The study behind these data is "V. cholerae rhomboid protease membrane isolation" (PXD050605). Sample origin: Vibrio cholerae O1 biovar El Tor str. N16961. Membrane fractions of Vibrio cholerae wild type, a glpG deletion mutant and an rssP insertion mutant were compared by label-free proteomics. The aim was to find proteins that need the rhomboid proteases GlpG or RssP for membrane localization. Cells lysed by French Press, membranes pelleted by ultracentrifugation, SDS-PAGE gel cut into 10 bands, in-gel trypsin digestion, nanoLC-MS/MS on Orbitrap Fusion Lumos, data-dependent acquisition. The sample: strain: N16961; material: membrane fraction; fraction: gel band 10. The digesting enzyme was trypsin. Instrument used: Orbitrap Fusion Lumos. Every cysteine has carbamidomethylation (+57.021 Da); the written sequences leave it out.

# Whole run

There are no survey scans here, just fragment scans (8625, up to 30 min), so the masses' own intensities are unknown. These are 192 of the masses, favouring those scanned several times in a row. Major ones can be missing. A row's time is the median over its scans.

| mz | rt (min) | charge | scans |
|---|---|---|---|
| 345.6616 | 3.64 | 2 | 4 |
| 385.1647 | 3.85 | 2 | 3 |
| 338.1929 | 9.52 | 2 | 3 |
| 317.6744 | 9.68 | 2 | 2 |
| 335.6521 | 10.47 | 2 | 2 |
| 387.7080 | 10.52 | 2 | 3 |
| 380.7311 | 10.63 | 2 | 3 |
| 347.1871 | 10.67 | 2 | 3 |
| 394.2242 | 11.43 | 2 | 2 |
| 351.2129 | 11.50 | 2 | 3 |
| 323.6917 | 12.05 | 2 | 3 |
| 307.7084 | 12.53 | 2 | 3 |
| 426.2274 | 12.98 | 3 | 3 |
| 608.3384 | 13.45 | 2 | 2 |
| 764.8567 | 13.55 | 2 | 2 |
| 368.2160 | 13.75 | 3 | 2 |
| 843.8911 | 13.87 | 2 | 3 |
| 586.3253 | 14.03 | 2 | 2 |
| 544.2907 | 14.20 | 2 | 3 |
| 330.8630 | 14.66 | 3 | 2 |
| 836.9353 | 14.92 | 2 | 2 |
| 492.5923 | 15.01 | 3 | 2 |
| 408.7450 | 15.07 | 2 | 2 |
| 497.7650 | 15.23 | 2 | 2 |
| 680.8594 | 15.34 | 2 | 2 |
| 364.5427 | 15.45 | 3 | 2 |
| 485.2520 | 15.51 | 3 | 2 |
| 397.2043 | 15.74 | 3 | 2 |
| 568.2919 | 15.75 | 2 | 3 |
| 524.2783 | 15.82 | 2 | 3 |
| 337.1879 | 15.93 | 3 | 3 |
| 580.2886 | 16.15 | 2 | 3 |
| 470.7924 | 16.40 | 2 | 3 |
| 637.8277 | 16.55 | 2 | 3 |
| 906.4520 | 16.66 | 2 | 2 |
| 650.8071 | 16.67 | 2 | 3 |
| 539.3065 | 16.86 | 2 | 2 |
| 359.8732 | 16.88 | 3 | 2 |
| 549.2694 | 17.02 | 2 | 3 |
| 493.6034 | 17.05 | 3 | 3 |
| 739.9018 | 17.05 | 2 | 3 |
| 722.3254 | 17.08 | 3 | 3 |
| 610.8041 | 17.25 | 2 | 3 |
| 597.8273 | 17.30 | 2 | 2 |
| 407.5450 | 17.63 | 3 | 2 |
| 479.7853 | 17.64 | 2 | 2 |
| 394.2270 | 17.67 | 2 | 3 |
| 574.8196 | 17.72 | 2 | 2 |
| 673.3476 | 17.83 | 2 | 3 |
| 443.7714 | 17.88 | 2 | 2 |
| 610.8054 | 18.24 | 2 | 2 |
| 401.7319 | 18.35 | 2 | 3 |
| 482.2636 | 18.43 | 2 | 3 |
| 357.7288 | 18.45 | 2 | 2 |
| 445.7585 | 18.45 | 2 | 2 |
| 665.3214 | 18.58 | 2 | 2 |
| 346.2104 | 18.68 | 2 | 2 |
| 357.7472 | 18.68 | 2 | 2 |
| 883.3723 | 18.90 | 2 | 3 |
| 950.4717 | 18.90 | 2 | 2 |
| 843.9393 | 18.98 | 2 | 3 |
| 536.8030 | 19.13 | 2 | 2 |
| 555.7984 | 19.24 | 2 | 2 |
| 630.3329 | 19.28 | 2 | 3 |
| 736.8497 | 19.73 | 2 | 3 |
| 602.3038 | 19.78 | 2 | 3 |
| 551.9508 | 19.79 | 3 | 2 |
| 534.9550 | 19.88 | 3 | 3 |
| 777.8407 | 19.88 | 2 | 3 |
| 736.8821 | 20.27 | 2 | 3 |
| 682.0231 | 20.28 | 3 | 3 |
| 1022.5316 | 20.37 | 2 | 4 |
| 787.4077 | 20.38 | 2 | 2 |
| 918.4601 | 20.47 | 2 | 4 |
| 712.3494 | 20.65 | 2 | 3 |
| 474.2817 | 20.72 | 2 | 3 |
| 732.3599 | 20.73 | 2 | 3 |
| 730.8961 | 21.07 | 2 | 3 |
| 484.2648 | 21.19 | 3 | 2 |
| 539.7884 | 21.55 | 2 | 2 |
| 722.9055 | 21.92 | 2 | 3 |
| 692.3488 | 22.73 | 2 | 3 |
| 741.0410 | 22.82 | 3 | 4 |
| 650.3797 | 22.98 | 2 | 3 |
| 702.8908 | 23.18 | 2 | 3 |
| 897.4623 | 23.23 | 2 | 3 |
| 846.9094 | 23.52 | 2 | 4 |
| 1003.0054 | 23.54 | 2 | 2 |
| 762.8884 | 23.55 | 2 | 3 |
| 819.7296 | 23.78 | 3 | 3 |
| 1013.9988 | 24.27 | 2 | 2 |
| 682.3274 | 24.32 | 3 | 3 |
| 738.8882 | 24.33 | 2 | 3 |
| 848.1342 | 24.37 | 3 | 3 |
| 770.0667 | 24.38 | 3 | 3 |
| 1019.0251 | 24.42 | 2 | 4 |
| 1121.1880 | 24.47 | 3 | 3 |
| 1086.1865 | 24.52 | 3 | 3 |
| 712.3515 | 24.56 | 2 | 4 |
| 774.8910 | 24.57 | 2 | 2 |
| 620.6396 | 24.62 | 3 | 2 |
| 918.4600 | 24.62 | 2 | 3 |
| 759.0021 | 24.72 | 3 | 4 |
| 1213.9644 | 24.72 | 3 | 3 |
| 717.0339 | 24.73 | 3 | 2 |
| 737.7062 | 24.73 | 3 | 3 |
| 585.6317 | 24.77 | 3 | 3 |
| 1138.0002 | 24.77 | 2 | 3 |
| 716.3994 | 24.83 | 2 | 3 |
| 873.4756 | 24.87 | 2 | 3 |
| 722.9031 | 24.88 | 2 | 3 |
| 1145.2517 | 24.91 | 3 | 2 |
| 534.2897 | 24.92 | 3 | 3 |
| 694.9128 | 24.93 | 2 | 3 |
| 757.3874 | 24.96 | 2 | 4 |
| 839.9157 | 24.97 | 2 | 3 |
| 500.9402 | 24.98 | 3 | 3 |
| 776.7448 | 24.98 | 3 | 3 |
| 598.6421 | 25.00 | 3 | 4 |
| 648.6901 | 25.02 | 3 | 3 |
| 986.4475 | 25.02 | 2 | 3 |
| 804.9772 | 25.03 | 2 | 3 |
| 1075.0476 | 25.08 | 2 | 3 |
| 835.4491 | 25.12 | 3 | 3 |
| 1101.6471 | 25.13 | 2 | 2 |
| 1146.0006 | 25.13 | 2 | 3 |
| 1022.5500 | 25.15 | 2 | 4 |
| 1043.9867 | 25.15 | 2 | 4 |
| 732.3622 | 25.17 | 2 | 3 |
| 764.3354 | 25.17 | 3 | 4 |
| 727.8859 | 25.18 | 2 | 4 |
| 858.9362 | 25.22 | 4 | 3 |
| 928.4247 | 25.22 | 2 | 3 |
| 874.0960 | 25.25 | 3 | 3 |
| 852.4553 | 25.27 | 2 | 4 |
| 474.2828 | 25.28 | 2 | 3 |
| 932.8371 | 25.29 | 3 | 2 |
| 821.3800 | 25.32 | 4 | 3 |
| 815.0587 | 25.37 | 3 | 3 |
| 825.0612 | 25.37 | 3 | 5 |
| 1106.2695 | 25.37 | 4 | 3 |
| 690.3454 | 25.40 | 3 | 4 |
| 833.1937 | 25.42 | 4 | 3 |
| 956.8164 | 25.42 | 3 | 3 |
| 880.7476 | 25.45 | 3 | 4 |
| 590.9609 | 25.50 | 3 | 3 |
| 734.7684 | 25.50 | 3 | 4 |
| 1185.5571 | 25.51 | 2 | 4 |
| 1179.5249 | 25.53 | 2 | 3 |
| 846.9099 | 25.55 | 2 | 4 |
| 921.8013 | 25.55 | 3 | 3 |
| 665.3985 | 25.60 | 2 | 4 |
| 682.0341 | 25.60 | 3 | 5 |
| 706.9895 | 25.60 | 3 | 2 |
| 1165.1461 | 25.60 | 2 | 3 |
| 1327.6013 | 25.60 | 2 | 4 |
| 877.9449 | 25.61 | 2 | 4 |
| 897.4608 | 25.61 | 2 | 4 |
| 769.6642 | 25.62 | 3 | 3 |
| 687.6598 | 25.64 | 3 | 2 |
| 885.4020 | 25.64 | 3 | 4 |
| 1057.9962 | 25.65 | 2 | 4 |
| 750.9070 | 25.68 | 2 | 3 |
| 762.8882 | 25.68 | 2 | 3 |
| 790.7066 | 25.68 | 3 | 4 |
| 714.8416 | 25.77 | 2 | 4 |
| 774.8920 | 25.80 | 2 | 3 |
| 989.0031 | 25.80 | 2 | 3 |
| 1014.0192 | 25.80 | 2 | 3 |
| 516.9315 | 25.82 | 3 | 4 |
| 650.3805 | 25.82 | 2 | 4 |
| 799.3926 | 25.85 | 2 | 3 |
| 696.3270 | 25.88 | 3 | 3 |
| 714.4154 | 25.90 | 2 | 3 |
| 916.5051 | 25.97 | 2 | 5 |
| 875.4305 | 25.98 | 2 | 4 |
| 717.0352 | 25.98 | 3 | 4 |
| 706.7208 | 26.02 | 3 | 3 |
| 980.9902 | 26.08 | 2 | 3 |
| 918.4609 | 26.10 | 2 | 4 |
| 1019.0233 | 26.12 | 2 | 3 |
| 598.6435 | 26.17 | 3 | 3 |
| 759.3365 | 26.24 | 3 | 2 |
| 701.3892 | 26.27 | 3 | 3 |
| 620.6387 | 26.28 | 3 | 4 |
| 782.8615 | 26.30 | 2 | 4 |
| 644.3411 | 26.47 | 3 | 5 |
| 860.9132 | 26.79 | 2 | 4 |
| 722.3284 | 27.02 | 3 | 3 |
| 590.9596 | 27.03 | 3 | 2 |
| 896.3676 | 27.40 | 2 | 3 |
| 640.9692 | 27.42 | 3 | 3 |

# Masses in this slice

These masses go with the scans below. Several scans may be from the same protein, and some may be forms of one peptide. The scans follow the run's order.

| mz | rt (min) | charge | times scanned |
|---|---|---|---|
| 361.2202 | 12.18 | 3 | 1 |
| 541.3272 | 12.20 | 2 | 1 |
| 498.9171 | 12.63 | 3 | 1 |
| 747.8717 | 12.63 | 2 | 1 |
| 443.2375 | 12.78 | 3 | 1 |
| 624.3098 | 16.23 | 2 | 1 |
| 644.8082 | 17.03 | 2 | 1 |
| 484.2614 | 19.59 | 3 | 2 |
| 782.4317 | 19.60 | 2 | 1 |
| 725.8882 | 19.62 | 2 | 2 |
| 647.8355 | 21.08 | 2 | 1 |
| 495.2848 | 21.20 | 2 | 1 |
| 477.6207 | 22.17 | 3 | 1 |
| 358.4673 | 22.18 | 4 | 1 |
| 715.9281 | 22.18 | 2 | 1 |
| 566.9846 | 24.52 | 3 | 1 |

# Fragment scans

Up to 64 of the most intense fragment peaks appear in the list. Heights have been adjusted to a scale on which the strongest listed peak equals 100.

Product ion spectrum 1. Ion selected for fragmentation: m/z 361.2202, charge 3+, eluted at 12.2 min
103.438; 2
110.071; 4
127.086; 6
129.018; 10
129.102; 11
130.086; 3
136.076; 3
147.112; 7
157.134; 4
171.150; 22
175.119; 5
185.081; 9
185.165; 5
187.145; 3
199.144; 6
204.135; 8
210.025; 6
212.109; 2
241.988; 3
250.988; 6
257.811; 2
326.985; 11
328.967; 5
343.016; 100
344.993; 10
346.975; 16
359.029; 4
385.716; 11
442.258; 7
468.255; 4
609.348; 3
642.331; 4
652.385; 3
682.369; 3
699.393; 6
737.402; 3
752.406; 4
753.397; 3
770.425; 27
Interpreted peaks:
770.425,y8
171.150,a2
385.716,y8 2+
129.102,y1-H2O
204.135,y2
442.258,y9 2+
147.112,y1
699.393,y7
199.144,b2
682.369,y7-NH3
753.397,y8-NH3
130.086,y1-NH3
Sequences that fit:
* VVIAGRPNAGK [confident]
From: tRNA modification GTPase MnmE (mnmE, Q9KVY5)

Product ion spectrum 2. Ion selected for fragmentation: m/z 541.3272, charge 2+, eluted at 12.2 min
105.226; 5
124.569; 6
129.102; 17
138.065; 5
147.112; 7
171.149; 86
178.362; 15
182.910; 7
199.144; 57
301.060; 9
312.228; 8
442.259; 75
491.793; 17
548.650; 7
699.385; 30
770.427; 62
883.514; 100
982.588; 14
Same neutral mass as scan 1, in a different charge state and at about the same time. Recurring here: that scan's b2, y1, y7, y8 and y9 2+.
Interpreted peaks:
883.514,y9
171.149,a2
442.259,y9 2+
770.427,y8
199.144,b2
699.385,y7
491.793,y10 2+
129.102,y1-H2O
982.588,y10
312.228,b3
147.112,y1
Sequences that fit:
* VVIAGRPNAGK [confident]
From: tRNA modification GTPase MnmE (mnmE, Q9KVY5)

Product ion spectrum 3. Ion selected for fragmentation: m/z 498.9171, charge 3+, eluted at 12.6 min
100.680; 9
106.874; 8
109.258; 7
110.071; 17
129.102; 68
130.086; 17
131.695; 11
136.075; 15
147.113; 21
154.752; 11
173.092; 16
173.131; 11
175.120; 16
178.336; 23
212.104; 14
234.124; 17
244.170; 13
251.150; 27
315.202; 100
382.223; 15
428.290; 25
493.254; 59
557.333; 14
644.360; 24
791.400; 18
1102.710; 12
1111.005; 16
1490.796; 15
Interpreted peaks:
315.202,y3
129.102,y1-H2O
493.254,b4
251.150,b2
428.290,y4
644.360,y6
147.113,y1
791.400,y7
130.086,y1-NH3
110.071,immonium H
557.333,y5
212.104,internal-PN
Sequences that fit:
* IHNQPNM[Oxidation]SEIPAK [confident]
From: Protein MioC homolog (mioC, Q9KVY6)

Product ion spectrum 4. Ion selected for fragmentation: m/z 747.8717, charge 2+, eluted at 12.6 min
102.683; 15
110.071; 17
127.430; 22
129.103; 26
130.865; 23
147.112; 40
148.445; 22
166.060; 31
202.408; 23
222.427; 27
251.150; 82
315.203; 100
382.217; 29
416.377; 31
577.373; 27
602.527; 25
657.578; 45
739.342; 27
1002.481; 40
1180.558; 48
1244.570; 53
The same neutral mass as scan 3, in a different charge state and at about the same time. Shared peaks include scan 3's b2, y1 and y3.
Interpreted peaks:
315.203,y3
251.150,b2
1244.570,y11
1180.558,b10
147.112,y1
1002.481,y9
129.103,y1-H2O
110.071,immonium H
Sequences that fit:
* IHNQPNM[Oxidation]SEIPAK [fairly confident]
From: Protein MioC homolog (mioC, Q9KVY6)

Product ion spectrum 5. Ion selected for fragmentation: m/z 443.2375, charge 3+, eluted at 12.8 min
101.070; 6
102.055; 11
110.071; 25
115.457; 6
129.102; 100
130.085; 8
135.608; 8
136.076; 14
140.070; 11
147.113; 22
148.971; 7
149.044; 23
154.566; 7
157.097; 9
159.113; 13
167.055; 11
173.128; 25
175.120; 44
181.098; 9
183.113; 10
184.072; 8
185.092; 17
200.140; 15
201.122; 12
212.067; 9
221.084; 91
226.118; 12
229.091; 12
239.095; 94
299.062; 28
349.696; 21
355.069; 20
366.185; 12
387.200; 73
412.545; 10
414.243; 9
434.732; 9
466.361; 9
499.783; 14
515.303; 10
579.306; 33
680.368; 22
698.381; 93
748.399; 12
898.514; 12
Interpreted peaks:
698.381,y6
387.200,y3
175.120,y1
680.368,y6-H2O
349.696,y6 2+
499.783,y9 2+
229.091,b2
212.067,b2-NH3
Sequences that fit:
* NNTTAKPTLPDR [fairly confident]
From: Glutathione peroxidase (VC_A1035, Q9KKR6)

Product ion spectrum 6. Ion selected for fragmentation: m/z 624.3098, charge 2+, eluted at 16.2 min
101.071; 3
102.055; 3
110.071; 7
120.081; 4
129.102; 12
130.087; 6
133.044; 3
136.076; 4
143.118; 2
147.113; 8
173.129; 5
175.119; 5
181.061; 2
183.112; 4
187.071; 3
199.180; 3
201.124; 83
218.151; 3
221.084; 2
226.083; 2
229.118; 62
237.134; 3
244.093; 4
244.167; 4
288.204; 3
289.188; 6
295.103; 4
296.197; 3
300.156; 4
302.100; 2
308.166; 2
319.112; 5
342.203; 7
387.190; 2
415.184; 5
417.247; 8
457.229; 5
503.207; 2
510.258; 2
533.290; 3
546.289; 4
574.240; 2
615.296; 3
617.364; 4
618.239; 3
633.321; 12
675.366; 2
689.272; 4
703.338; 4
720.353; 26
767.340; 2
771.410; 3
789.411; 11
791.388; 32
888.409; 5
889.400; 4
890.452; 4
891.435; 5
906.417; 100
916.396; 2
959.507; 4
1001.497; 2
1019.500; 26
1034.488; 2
Interpreted peaks:
906.417,y9
201.124,a2
229.118,b2
791.388,y8
1019.500,y10
720.353,y7
129.102,y1-H2O
633.321,y6
147.113,y1
417.247,y4
342.203,b3
289.188,y3
130.087,y1-NH3
457.229,b4
888.409,y9-H2O
546.289,y5
300.156,internal-IDA
218.151,y2
102.055,immonium E
101.071,immonium Q
187.071,internal-DA
615.296,b6
387.190,y8-H2O 2+
1001.497,y10-H2O
510.258,y10 2+
Sequences that fit:
* DLIDASSEQAAK [confident]
From: tRNA modification GTPase MnmE (mnmE, Q9KVY5)

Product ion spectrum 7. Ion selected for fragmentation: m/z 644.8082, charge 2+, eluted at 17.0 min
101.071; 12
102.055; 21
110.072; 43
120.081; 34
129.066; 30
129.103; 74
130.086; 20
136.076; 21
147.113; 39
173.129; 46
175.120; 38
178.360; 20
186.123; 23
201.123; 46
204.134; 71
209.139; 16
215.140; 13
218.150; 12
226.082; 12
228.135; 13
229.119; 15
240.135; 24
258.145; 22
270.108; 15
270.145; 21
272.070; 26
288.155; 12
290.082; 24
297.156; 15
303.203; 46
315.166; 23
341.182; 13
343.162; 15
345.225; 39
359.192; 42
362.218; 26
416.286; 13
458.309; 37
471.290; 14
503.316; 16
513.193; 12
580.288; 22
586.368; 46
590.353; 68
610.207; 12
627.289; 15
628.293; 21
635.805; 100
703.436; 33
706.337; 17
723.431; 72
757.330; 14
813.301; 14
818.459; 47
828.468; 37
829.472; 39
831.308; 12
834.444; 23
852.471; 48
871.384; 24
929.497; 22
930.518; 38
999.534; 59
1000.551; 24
Interpreted peaks:
635.805,precursor-H2O 2+
723.431,y6
999.534,y8
852.471,y7
586.368,y5
110.072,immonium H
345.225,y3
175.120,y1
458.309,y4
120.081,immonium F
272.070,b2-H2O
362.218,y6 2+
290.082,b2
580.288,y9 2+
102.055,a1
813.301,b6-H2O
831.308,b6
101.071,immonium Q
Sequences that fit:
* ECFEHQIGIR [confident]
From: Glutathione peroxidase (VC_A1035, Q9KKR6)

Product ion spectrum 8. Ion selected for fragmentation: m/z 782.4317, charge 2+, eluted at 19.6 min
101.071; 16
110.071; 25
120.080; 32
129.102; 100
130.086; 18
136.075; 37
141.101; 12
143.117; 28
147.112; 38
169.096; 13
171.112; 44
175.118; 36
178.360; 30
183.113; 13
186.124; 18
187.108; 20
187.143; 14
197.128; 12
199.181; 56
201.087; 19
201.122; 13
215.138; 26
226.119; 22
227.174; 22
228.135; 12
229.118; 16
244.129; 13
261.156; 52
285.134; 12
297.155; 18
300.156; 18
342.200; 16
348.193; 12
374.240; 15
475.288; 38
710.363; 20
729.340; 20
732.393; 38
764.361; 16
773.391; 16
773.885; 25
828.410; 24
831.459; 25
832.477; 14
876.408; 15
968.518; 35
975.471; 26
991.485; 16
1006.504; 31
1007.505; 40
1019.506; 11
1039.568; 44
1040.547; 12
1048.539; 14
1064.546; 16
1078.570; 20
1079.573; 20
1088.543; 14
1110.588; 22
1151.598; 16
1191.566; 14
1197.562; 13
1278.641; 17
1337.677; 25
Interpreted peaks:
1039.568,y10
732.393,y7
175.118,y1
968.518,y9
110.071,immonium H
831.459,y8
226.119,b3-H2O
1110.588,y11
187.108,b2
101.071,immonium Q
832.477,b9
169.096,b2-H2O
244.129,b3
Sequences that fit:
* VSGPLAAHVAQTVTGR [fairly confident]
From: tRNA modification GTPase MnmE (mnmE, Q9KVY5)
Likely co-fragmented peptide: VAEGKDEVFITLNK/2 at m/z 781.93, with y1 147.112, b2 171.112, y2 261.156, b3 300.156, y3 374.240, y4 475.288, b7 729.340, b8 828.410, b9 975.471, y9 1078.570

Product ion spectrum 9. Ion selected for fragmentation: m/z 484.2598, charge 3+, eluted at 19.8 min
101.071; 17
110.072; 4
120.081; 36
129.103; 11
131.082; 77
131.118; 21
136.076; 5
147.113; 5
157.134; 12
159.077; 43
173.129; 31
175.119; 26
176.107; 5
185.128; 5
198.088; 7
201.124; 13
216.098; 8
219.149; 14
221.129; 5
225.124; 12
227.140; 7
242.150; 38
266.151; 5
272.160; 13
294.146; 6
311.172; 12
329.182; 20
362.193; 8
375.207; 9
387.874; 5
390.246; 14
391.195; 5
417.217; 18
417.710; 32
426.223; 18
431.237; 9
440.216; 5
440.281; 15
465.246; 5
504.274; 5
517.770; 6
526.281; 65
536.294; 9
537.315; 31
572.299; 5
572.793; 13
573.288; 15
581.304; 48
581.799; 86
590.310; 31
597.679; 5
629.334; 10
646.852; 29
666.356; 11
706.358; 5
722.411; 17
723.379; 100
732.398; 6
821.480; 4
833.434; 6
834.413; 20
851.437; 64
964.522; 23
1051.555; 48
Interpreted peaks:
723.379,y6
581.799,y10-NH3 2+
131.082,a2
526.281,y9 2+
851.437,y7
581.304,y10-H2O 2+
1051.555,y9
159.077,b2
242.150,internal-LQ
120.081,immonium F
417.710,y7-NH3 2+
537.315,y4
173.129,internal-SL-CO
590.310,y10 2+
646.852,y11 2+
175.119,y1
964.522,y8
329.182,internal-LQS
834.413,y7-NH3
417.217,y7-H2O 2+
426.223,y7 2+
101.071,immonium Q
390.246,y3
201.124,internal-SL
272.160,b3
157.134,internal-AL-CO
311.172,internal-LQS-H2O
666.356,y5
362.193,y6 2+
216.098,internal-QS
198.088,internal-QS-H2O
517.770,y9-NH3 2+
833.434,y7-H2O
706.358,y6-NH3
185.128,internal-AL
Sequences that fit:
* SALQSLQGEFSKR [confident]
From: tRNA modification GTPase MnmE (mnmE, Q9KVY5)

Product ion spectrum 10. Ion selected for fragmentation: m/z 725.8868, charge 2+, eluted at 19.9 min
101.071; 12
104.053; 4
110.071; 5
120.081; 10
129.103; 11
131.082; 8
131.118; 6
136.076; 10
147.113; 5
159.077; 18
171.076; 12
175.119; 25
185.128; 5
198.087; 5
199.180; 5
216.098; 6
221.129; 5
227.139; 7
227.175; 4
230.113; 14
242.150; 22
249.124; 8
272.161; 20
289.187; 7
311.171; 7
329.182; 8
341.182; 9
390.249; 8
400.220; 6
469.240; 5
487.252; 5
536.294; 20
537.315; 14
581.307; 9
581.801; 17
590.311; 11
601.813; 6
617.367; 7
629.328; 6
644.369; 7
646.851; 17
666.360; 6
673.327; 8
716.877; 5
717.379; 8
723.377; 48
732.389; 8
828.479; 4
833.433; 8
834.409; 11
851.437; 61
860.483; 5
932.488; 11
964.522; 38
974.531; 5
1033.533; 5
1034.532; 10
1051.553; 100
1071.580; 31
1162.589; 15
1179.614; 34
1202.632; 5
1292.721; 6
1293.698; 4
Same neutral mass as scan 9, at another charge and at about the same time. The peaks in common include that scan's y4, y5, y6, y7, y8, y9, y10 2+ and y11 2+.
Interpreted peaks:
1051.553,y9
851.437,y7
723.377,y6
964.522,y8
1179.614,y10
175.119,y1
242.150,internal-LQ
272.161,b3
159.077,b2
581.801,y10-NH3 2+
646.851,y11 2+
1162.589,y10-NH3
537.315,y4
101.071,immonium Q
834.409,y7-NH3
590.311,y10 2+
120.081,immonium F
1034.532,y9-NH3
581.307,y10-H2O 2+
717.379,precursor-NH3 2+
131.082,a2
833.433,y7-H2O
329.182,internal-LQS
390.249,y3
311.171,internal-LQS-H2O
666.360,y5
400.220,b4
216.098,internal-QS
185.128,internal-AL
716.877,precursor-H2O 2+
198.087,internal-QS-H2O
469.240,b5-H2O
487.252,b5
Sequences that fit:
* SALQSLQGEFSKR [confident]
From: tRNA modification GTPase MnmE (mnmE, Q9KVY5)

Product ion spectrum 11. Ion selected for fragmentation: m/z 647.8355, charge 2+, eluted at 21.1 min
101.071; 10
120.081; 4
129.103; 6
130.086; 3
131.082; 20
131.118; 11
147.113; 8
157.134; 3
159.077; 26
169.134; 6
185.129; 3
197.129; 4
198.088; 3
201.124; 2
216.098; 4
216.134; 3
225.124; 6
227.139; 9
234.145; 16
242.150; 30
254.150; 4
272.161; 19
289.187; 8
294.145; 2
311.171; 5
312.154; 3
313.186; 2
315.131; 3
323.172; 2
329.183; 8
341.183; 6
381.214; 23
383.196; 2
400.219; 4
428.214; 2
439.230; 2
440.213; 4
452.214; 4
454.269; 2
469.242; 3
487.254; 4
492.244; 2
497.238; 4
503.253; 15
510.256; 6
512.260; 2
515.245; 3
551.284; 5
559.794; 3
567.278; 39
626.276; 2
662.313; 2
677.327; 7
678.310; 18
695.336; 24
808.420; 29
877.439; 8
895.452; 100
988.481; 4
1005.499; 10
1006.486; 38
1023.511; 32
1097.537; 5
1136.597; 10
Against scan 9, the neutral mass is about 156.10 Da lighter. The peaks in common include scan 9's b2 and b3. Shifted by that mass: scan 9's y3 to 234.145 (y2 here), y4 to 381.214 (y3 here), y5 to 510.256 (y4 here), y6 to 567.278 (y5 here), y7 to 695.336 (y6 here).
Interpreted peaks:
895.452,y8
567.278,y5
1006.486,y9-NH3
1023.511,y9
242.150,internal-LQ
808.420,y7
159.077,b2
695.336,y6
381.214,y3
131.082,a2
272.161,b3
678.310,y6-NH3
234.145,y2
503.253,y9-H2O 2+
1136.597,y10
101.071,immonium Q
1005.499,y9-H2O
147.113,y1
329.183,internal-LQS
877.439,y8-H2O
677.327,y6-H2O
129.103,y1-H2O
510.256,y4
311.171,internal-LQS-H2O
120.081,immonium F
487.254,b5
400.219,b4
216.098,internal-QS
254.150,b3-H2O
315.131,internal-QGE
157.134,internal-AL-CO
469.242,b5-H2O
185.129,internal-AL
198.088,internal-QS-H2O
216.134,y2-H2O
130.086,y1-NH3
559.794,y10-H2O 2+
201.124,internal-SL
313.186,internal-ALQ
383.196,b4-NH3
512.260,y9 2+
428.214,internal-LQGE
492.244,y4-H2O
439.230,y8-H2O 2+
Sequences that fit:
* SALQSLQGEFSK [confident]
From: tRNA modification GTPase MnmE (mnmE, Q9KVY5)

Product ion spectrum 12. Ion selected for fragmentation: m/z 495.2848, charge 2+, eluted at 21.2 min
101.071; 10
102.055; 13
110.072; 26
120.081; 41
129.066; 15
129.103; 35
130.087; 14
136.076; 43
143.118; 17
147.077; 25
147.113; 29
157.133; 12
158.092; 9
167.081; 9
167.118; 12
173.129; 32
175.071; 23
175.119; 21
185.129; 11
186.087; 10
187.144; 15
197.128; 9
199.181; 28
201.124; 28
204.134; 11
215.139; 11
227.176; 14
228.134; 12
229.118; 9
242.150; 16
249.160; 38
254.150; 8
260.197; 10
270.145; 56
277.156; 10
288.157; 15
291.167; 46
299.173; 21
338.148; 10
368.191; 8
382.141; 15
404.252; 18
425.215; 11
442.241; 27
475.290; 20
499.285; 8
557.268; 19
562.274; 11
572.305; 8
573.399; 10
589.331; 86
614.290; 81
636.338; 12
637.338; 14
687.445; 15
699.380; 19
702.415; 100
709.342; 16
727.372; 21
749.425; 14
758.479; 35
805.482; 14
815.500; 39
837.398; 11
Interpreted peaks:
702.415,y7
589.331,y6
270.145,b3-H2O
291.167,y3
815.500,y8
129.103,y1-H2O
147.113,y1
147.077,a2
175.071,b2
299.173,internal-LNA
475.290,y5
404.252,y4
288.157,b3
130.087,y1-NH3
204.134,y2
572.305,y6-NH3
Sequences that fit:
* SSLLNALSGK [confident]
From: tRNA modification GTPase MnmE (mnmE, Q9KVY5)
Likely co-fragmented peptide: RGIDNGIANSILIK/3 at m/z 495.29, with y2 260.197, b4 442.241, y5 573.399, y6 687.445, y7 758.479

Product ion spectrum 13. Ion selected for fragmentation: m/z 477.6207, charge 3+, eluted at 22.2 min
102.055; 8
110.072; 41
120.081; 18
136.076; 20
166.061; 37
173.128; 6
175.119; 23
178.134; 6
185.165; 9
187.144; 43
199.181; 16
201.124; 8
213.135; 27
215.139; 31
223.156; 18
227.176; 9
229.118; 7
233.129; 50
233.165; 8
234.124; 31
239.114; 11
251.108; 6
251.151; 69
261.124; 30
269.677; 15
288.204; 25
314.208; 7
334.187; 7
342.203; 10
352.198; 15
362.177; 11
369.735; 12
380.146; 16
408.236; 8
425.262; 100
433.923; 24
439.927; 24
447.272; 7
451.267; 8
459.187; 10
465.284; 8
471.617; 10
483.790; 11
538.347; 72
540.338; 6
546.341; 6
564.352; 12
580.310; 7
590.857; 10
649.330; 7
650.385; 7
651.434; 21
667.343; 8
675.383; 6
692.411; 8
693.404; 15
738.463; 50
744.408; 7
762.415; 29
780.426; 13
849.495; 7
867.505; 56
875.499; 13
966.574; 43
Interpreted peaks:
425.262,y3
538.347,y4
251.151,b2
867.505,y7
738.463,y6
187.144,internal-TL-CO
966.574,y8
110.072,immonium H
215.139,internal-TL
762.415,b7-H2O
213.135,y3 2+
288.204,y2
439.927,y11 3+
175.119,y1
651.434,y5
223.156,a2
199.181,internal-LI-CO
352.198,b3
269.677,y4 2+
780.426,b7
875.499,b8-H2O
564.352,b5
369.735,y6 2+
239.114,internal-HT
483.790,y8 2+
342.203,internal-LVE
471.617,precursor-H2O 3+
590.857,y10 2+
227.176,internal-LI
465.284,b4
451.267,internal-HTLV
201.124,internal-SL
102.055,immonium E
408.236,y3-NH3
849.495,y7-H2O
229.118,internal-VE
650.385,y11-H2O 2+
334.187,b3-H2O
447.272,b4-H2O
314.208,internal-TLV
675.383,b6-H2O
173.128,internal-SL-CO
546.341,b5-H2O
540.338,y9 2+
Sequences that fit:
* IHTLVESLIHLR [confident]
From: tRNA modification GTPase MnmE (mnmE, Q9KVY5)

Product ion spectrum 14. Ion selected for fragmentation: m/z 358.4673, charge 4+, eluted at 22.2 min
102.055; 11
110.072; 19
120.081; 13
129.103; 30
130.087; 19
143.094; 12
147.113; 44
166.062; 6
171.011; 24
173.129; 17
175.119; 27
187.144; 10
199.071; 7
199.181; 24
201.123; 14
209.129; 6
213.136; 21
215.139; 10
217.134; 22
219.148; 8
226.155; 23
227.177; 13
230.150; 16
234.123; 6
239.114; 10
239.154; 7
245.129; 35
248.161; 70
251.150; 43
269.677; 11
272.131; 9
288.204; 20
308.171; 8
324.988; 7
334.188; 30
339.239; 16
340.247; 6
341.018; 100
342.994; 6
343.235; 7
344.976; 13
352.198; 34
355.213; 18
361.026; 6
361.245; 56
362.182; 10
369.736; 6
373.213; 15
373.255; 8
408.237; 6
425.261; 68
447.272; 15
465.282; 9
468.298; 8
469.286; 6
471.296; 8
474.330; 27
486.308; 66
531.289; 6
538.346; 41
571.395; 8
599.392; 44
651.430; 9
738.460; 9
Same neutral mass as scan 13, in a different charge state and at about the same time. The peaks in common include that scan's y2, y3, y3 2+, y4, y4 2+, y5, y6 and y6 2+.
Interpreted peaks:
425.261,y3
251.150,b2
538.346,y4
352.198,b3
334.188,b3-H2O
175.119,y1
213.136,y3 2+
288.204,y2
110.072,immonium H
447.272,b4-H2O
269.677,y4 2+
102.055,immonium E
465.282,b4
738.460,y6
651.430,y5
369.736,y6 2+
408.237,y3-NH3
Sequences that fit:
* IHTLVESLIHLR [confident]
From: tRNA modification GTPase MnmE (mnmE, Q9KVY5)

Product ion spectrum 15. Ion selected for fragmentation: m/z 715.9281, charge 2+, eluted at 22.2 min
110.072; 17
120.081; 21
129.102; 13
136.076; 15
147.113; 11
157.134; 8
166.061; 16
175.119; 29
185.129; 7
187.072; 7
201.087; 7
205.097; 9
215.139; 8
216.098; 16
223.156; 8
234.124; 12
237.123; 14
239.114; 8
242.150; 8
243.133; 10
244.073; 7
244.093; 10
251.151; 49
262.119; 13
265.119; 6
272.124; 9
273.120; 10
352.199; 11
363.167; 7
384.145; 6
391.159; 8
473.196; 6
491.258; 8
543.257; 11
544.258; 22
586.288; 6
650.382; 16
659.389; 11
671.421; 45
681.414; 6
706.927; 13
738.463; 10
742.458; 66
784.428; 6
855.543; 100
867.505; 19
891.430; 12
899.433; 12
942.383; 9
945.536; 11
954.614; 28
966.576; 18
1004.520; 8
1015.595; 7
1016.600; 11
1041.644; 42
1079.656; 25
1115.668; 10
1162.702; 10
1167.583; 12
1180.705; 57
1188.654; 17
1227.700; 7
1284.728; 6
Same neutral mass as scan 13, in a different charge state and at about the same time. Shared peaks include that scan's b2, b3, y1, y6, y7 and y8.
Interpreted peaks:
1180.705,y10
251.151,b2
175.119,y1
1079.656,y9
867.505,y7
966.576,y8
110.072,immonium H
650.382,y11-H2O 2+
706.927,precursor-H2O 2+
352.199,b3
659.389,y11 2+
1162.702,y10-H2O
738.463,y6
223.156,a2
Sequences that fit:
* IHTLVESLIHLR [confident]
From: tRNA modification GTPase MnmE (mnmE, Q9KVY5)

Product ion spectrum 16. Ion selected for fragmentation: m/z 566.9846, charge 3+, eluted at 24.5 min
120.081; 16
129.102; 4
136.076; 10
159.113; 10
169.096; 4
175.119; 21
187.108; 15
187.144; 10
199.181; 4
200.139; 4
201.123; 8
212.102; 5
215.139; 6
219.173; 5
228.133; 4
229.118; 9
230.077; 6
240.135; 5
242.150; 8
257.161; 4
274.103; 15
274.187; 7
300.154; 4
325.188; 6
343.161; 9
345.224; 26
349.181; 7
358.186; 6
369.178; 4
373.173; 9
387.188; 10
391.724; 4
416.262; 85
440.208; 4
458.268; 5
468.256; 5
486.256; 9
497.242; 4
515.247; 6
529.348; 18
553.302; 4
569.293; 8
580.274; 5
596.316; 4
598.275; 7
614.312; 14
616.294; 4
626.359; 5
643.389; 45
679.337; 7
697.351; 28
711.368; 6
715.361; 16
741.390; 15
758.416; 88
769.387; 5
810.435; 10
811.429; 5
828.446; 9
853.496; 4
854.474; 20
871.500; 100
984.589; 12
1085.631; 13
Interpreted peaks:
871.500,y8
758.416,y7
416.262,y4
643.389,y6
697.351,b7-H2O
345.224,y3
175.119,y1
854.474,y8-NH3
529.348,y5
715.361,b7
274.103,internal-SAD
187.108,b2
741.390,y7-NH3
614.312,b6
1085.631,y10
984.589,y9
387.188,internal-SADL
159.113,a2
187.144,internal-TI-CO
810.435,b8-H2O
343.161,internal-IDN
828.446,b8
229.118,internal-DL
486.256,b5
373.173,b4
242.150,internal-LQ
201.123,internal-DL-CO
274.187,y2
215.139,internal-TI
230.077,internal-DN
626.359,y6-NH3
240.135,b3-H2O
853.496,y8-H2O
300.154,internal-ADL
169.096,b2-H2O
257.161,y2-NH3
200.139,internal-NL-CO
228.133,internal-NL
Sequences that fit:
* VSADLQTIIDNLAAVR [confident]
From: tRNA modification GTPase MnmE (mnmE, Q9KVY5)

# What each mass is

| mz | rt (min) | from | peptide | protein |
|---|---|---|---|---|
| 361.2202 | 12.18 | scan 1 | VVIAGRPNAGK | mnmE |
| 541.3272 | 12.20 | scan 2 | VVIAGRPNAGK | mnmE |
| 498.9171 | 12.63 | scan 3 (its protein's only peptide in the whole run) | IHNQPNM[Oxidation]SEIPAK | mioC (rests on one peptide) |
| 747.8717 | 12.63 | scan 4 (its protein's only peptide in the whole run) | IHNQPNM[Oxidation]SEIPAK | mioC (rests on one peptide) |
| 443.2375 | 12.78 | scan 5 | NNTTAKPTLPDR | Glutathione peroxidase (Q9KKR6) |
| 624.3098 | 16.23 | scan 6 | DLIDASSEQAAK | mnmE |
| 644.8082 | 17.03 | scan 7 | ECFEHQIGIR | Glutathione peroxidase (Q9KKR6) |
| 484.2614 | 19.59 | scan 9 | SALQSLQGEFSKR | mnmE |
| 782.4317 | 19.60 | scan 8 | VSGPLAAHVAQTVTGR | mnmE |
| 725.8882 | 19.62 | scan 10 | SALQSLQGEFSKR | mnmE |
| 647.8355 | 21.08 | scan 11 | SALQSLQGEFSK | mnmE |
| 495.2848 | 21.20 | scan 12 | SSLLNALSGK | mnmE |
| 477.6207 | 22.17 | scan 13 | IHTLVESLIHLR | mnmE |
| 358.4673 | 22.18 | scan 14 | IHTLVESLIHLR | mnmE |
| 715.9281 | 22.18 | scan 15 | IHTLVESLIHLR | mnmE |
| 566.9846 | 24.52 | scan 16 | VSADLQTIIDNLAAVR | mnmE |

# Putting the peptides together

- Scans 1, 2, 6, 8, 9, 10, 11, 12, 13, 14, 15 and 16: 8 peptides of tRNA modification GTPase MnmE (mnmE, Q9KVY5). These scans cover residues 23-38, 130-166, 188-203 and 218-238 of its 453 residues.
- Scans 5 and 7: 2 peptides of Glutathione peroxidase (VC_A1035, Q9KKR6). These scans cover residues 25-36 and 49-58 of its 105 residues.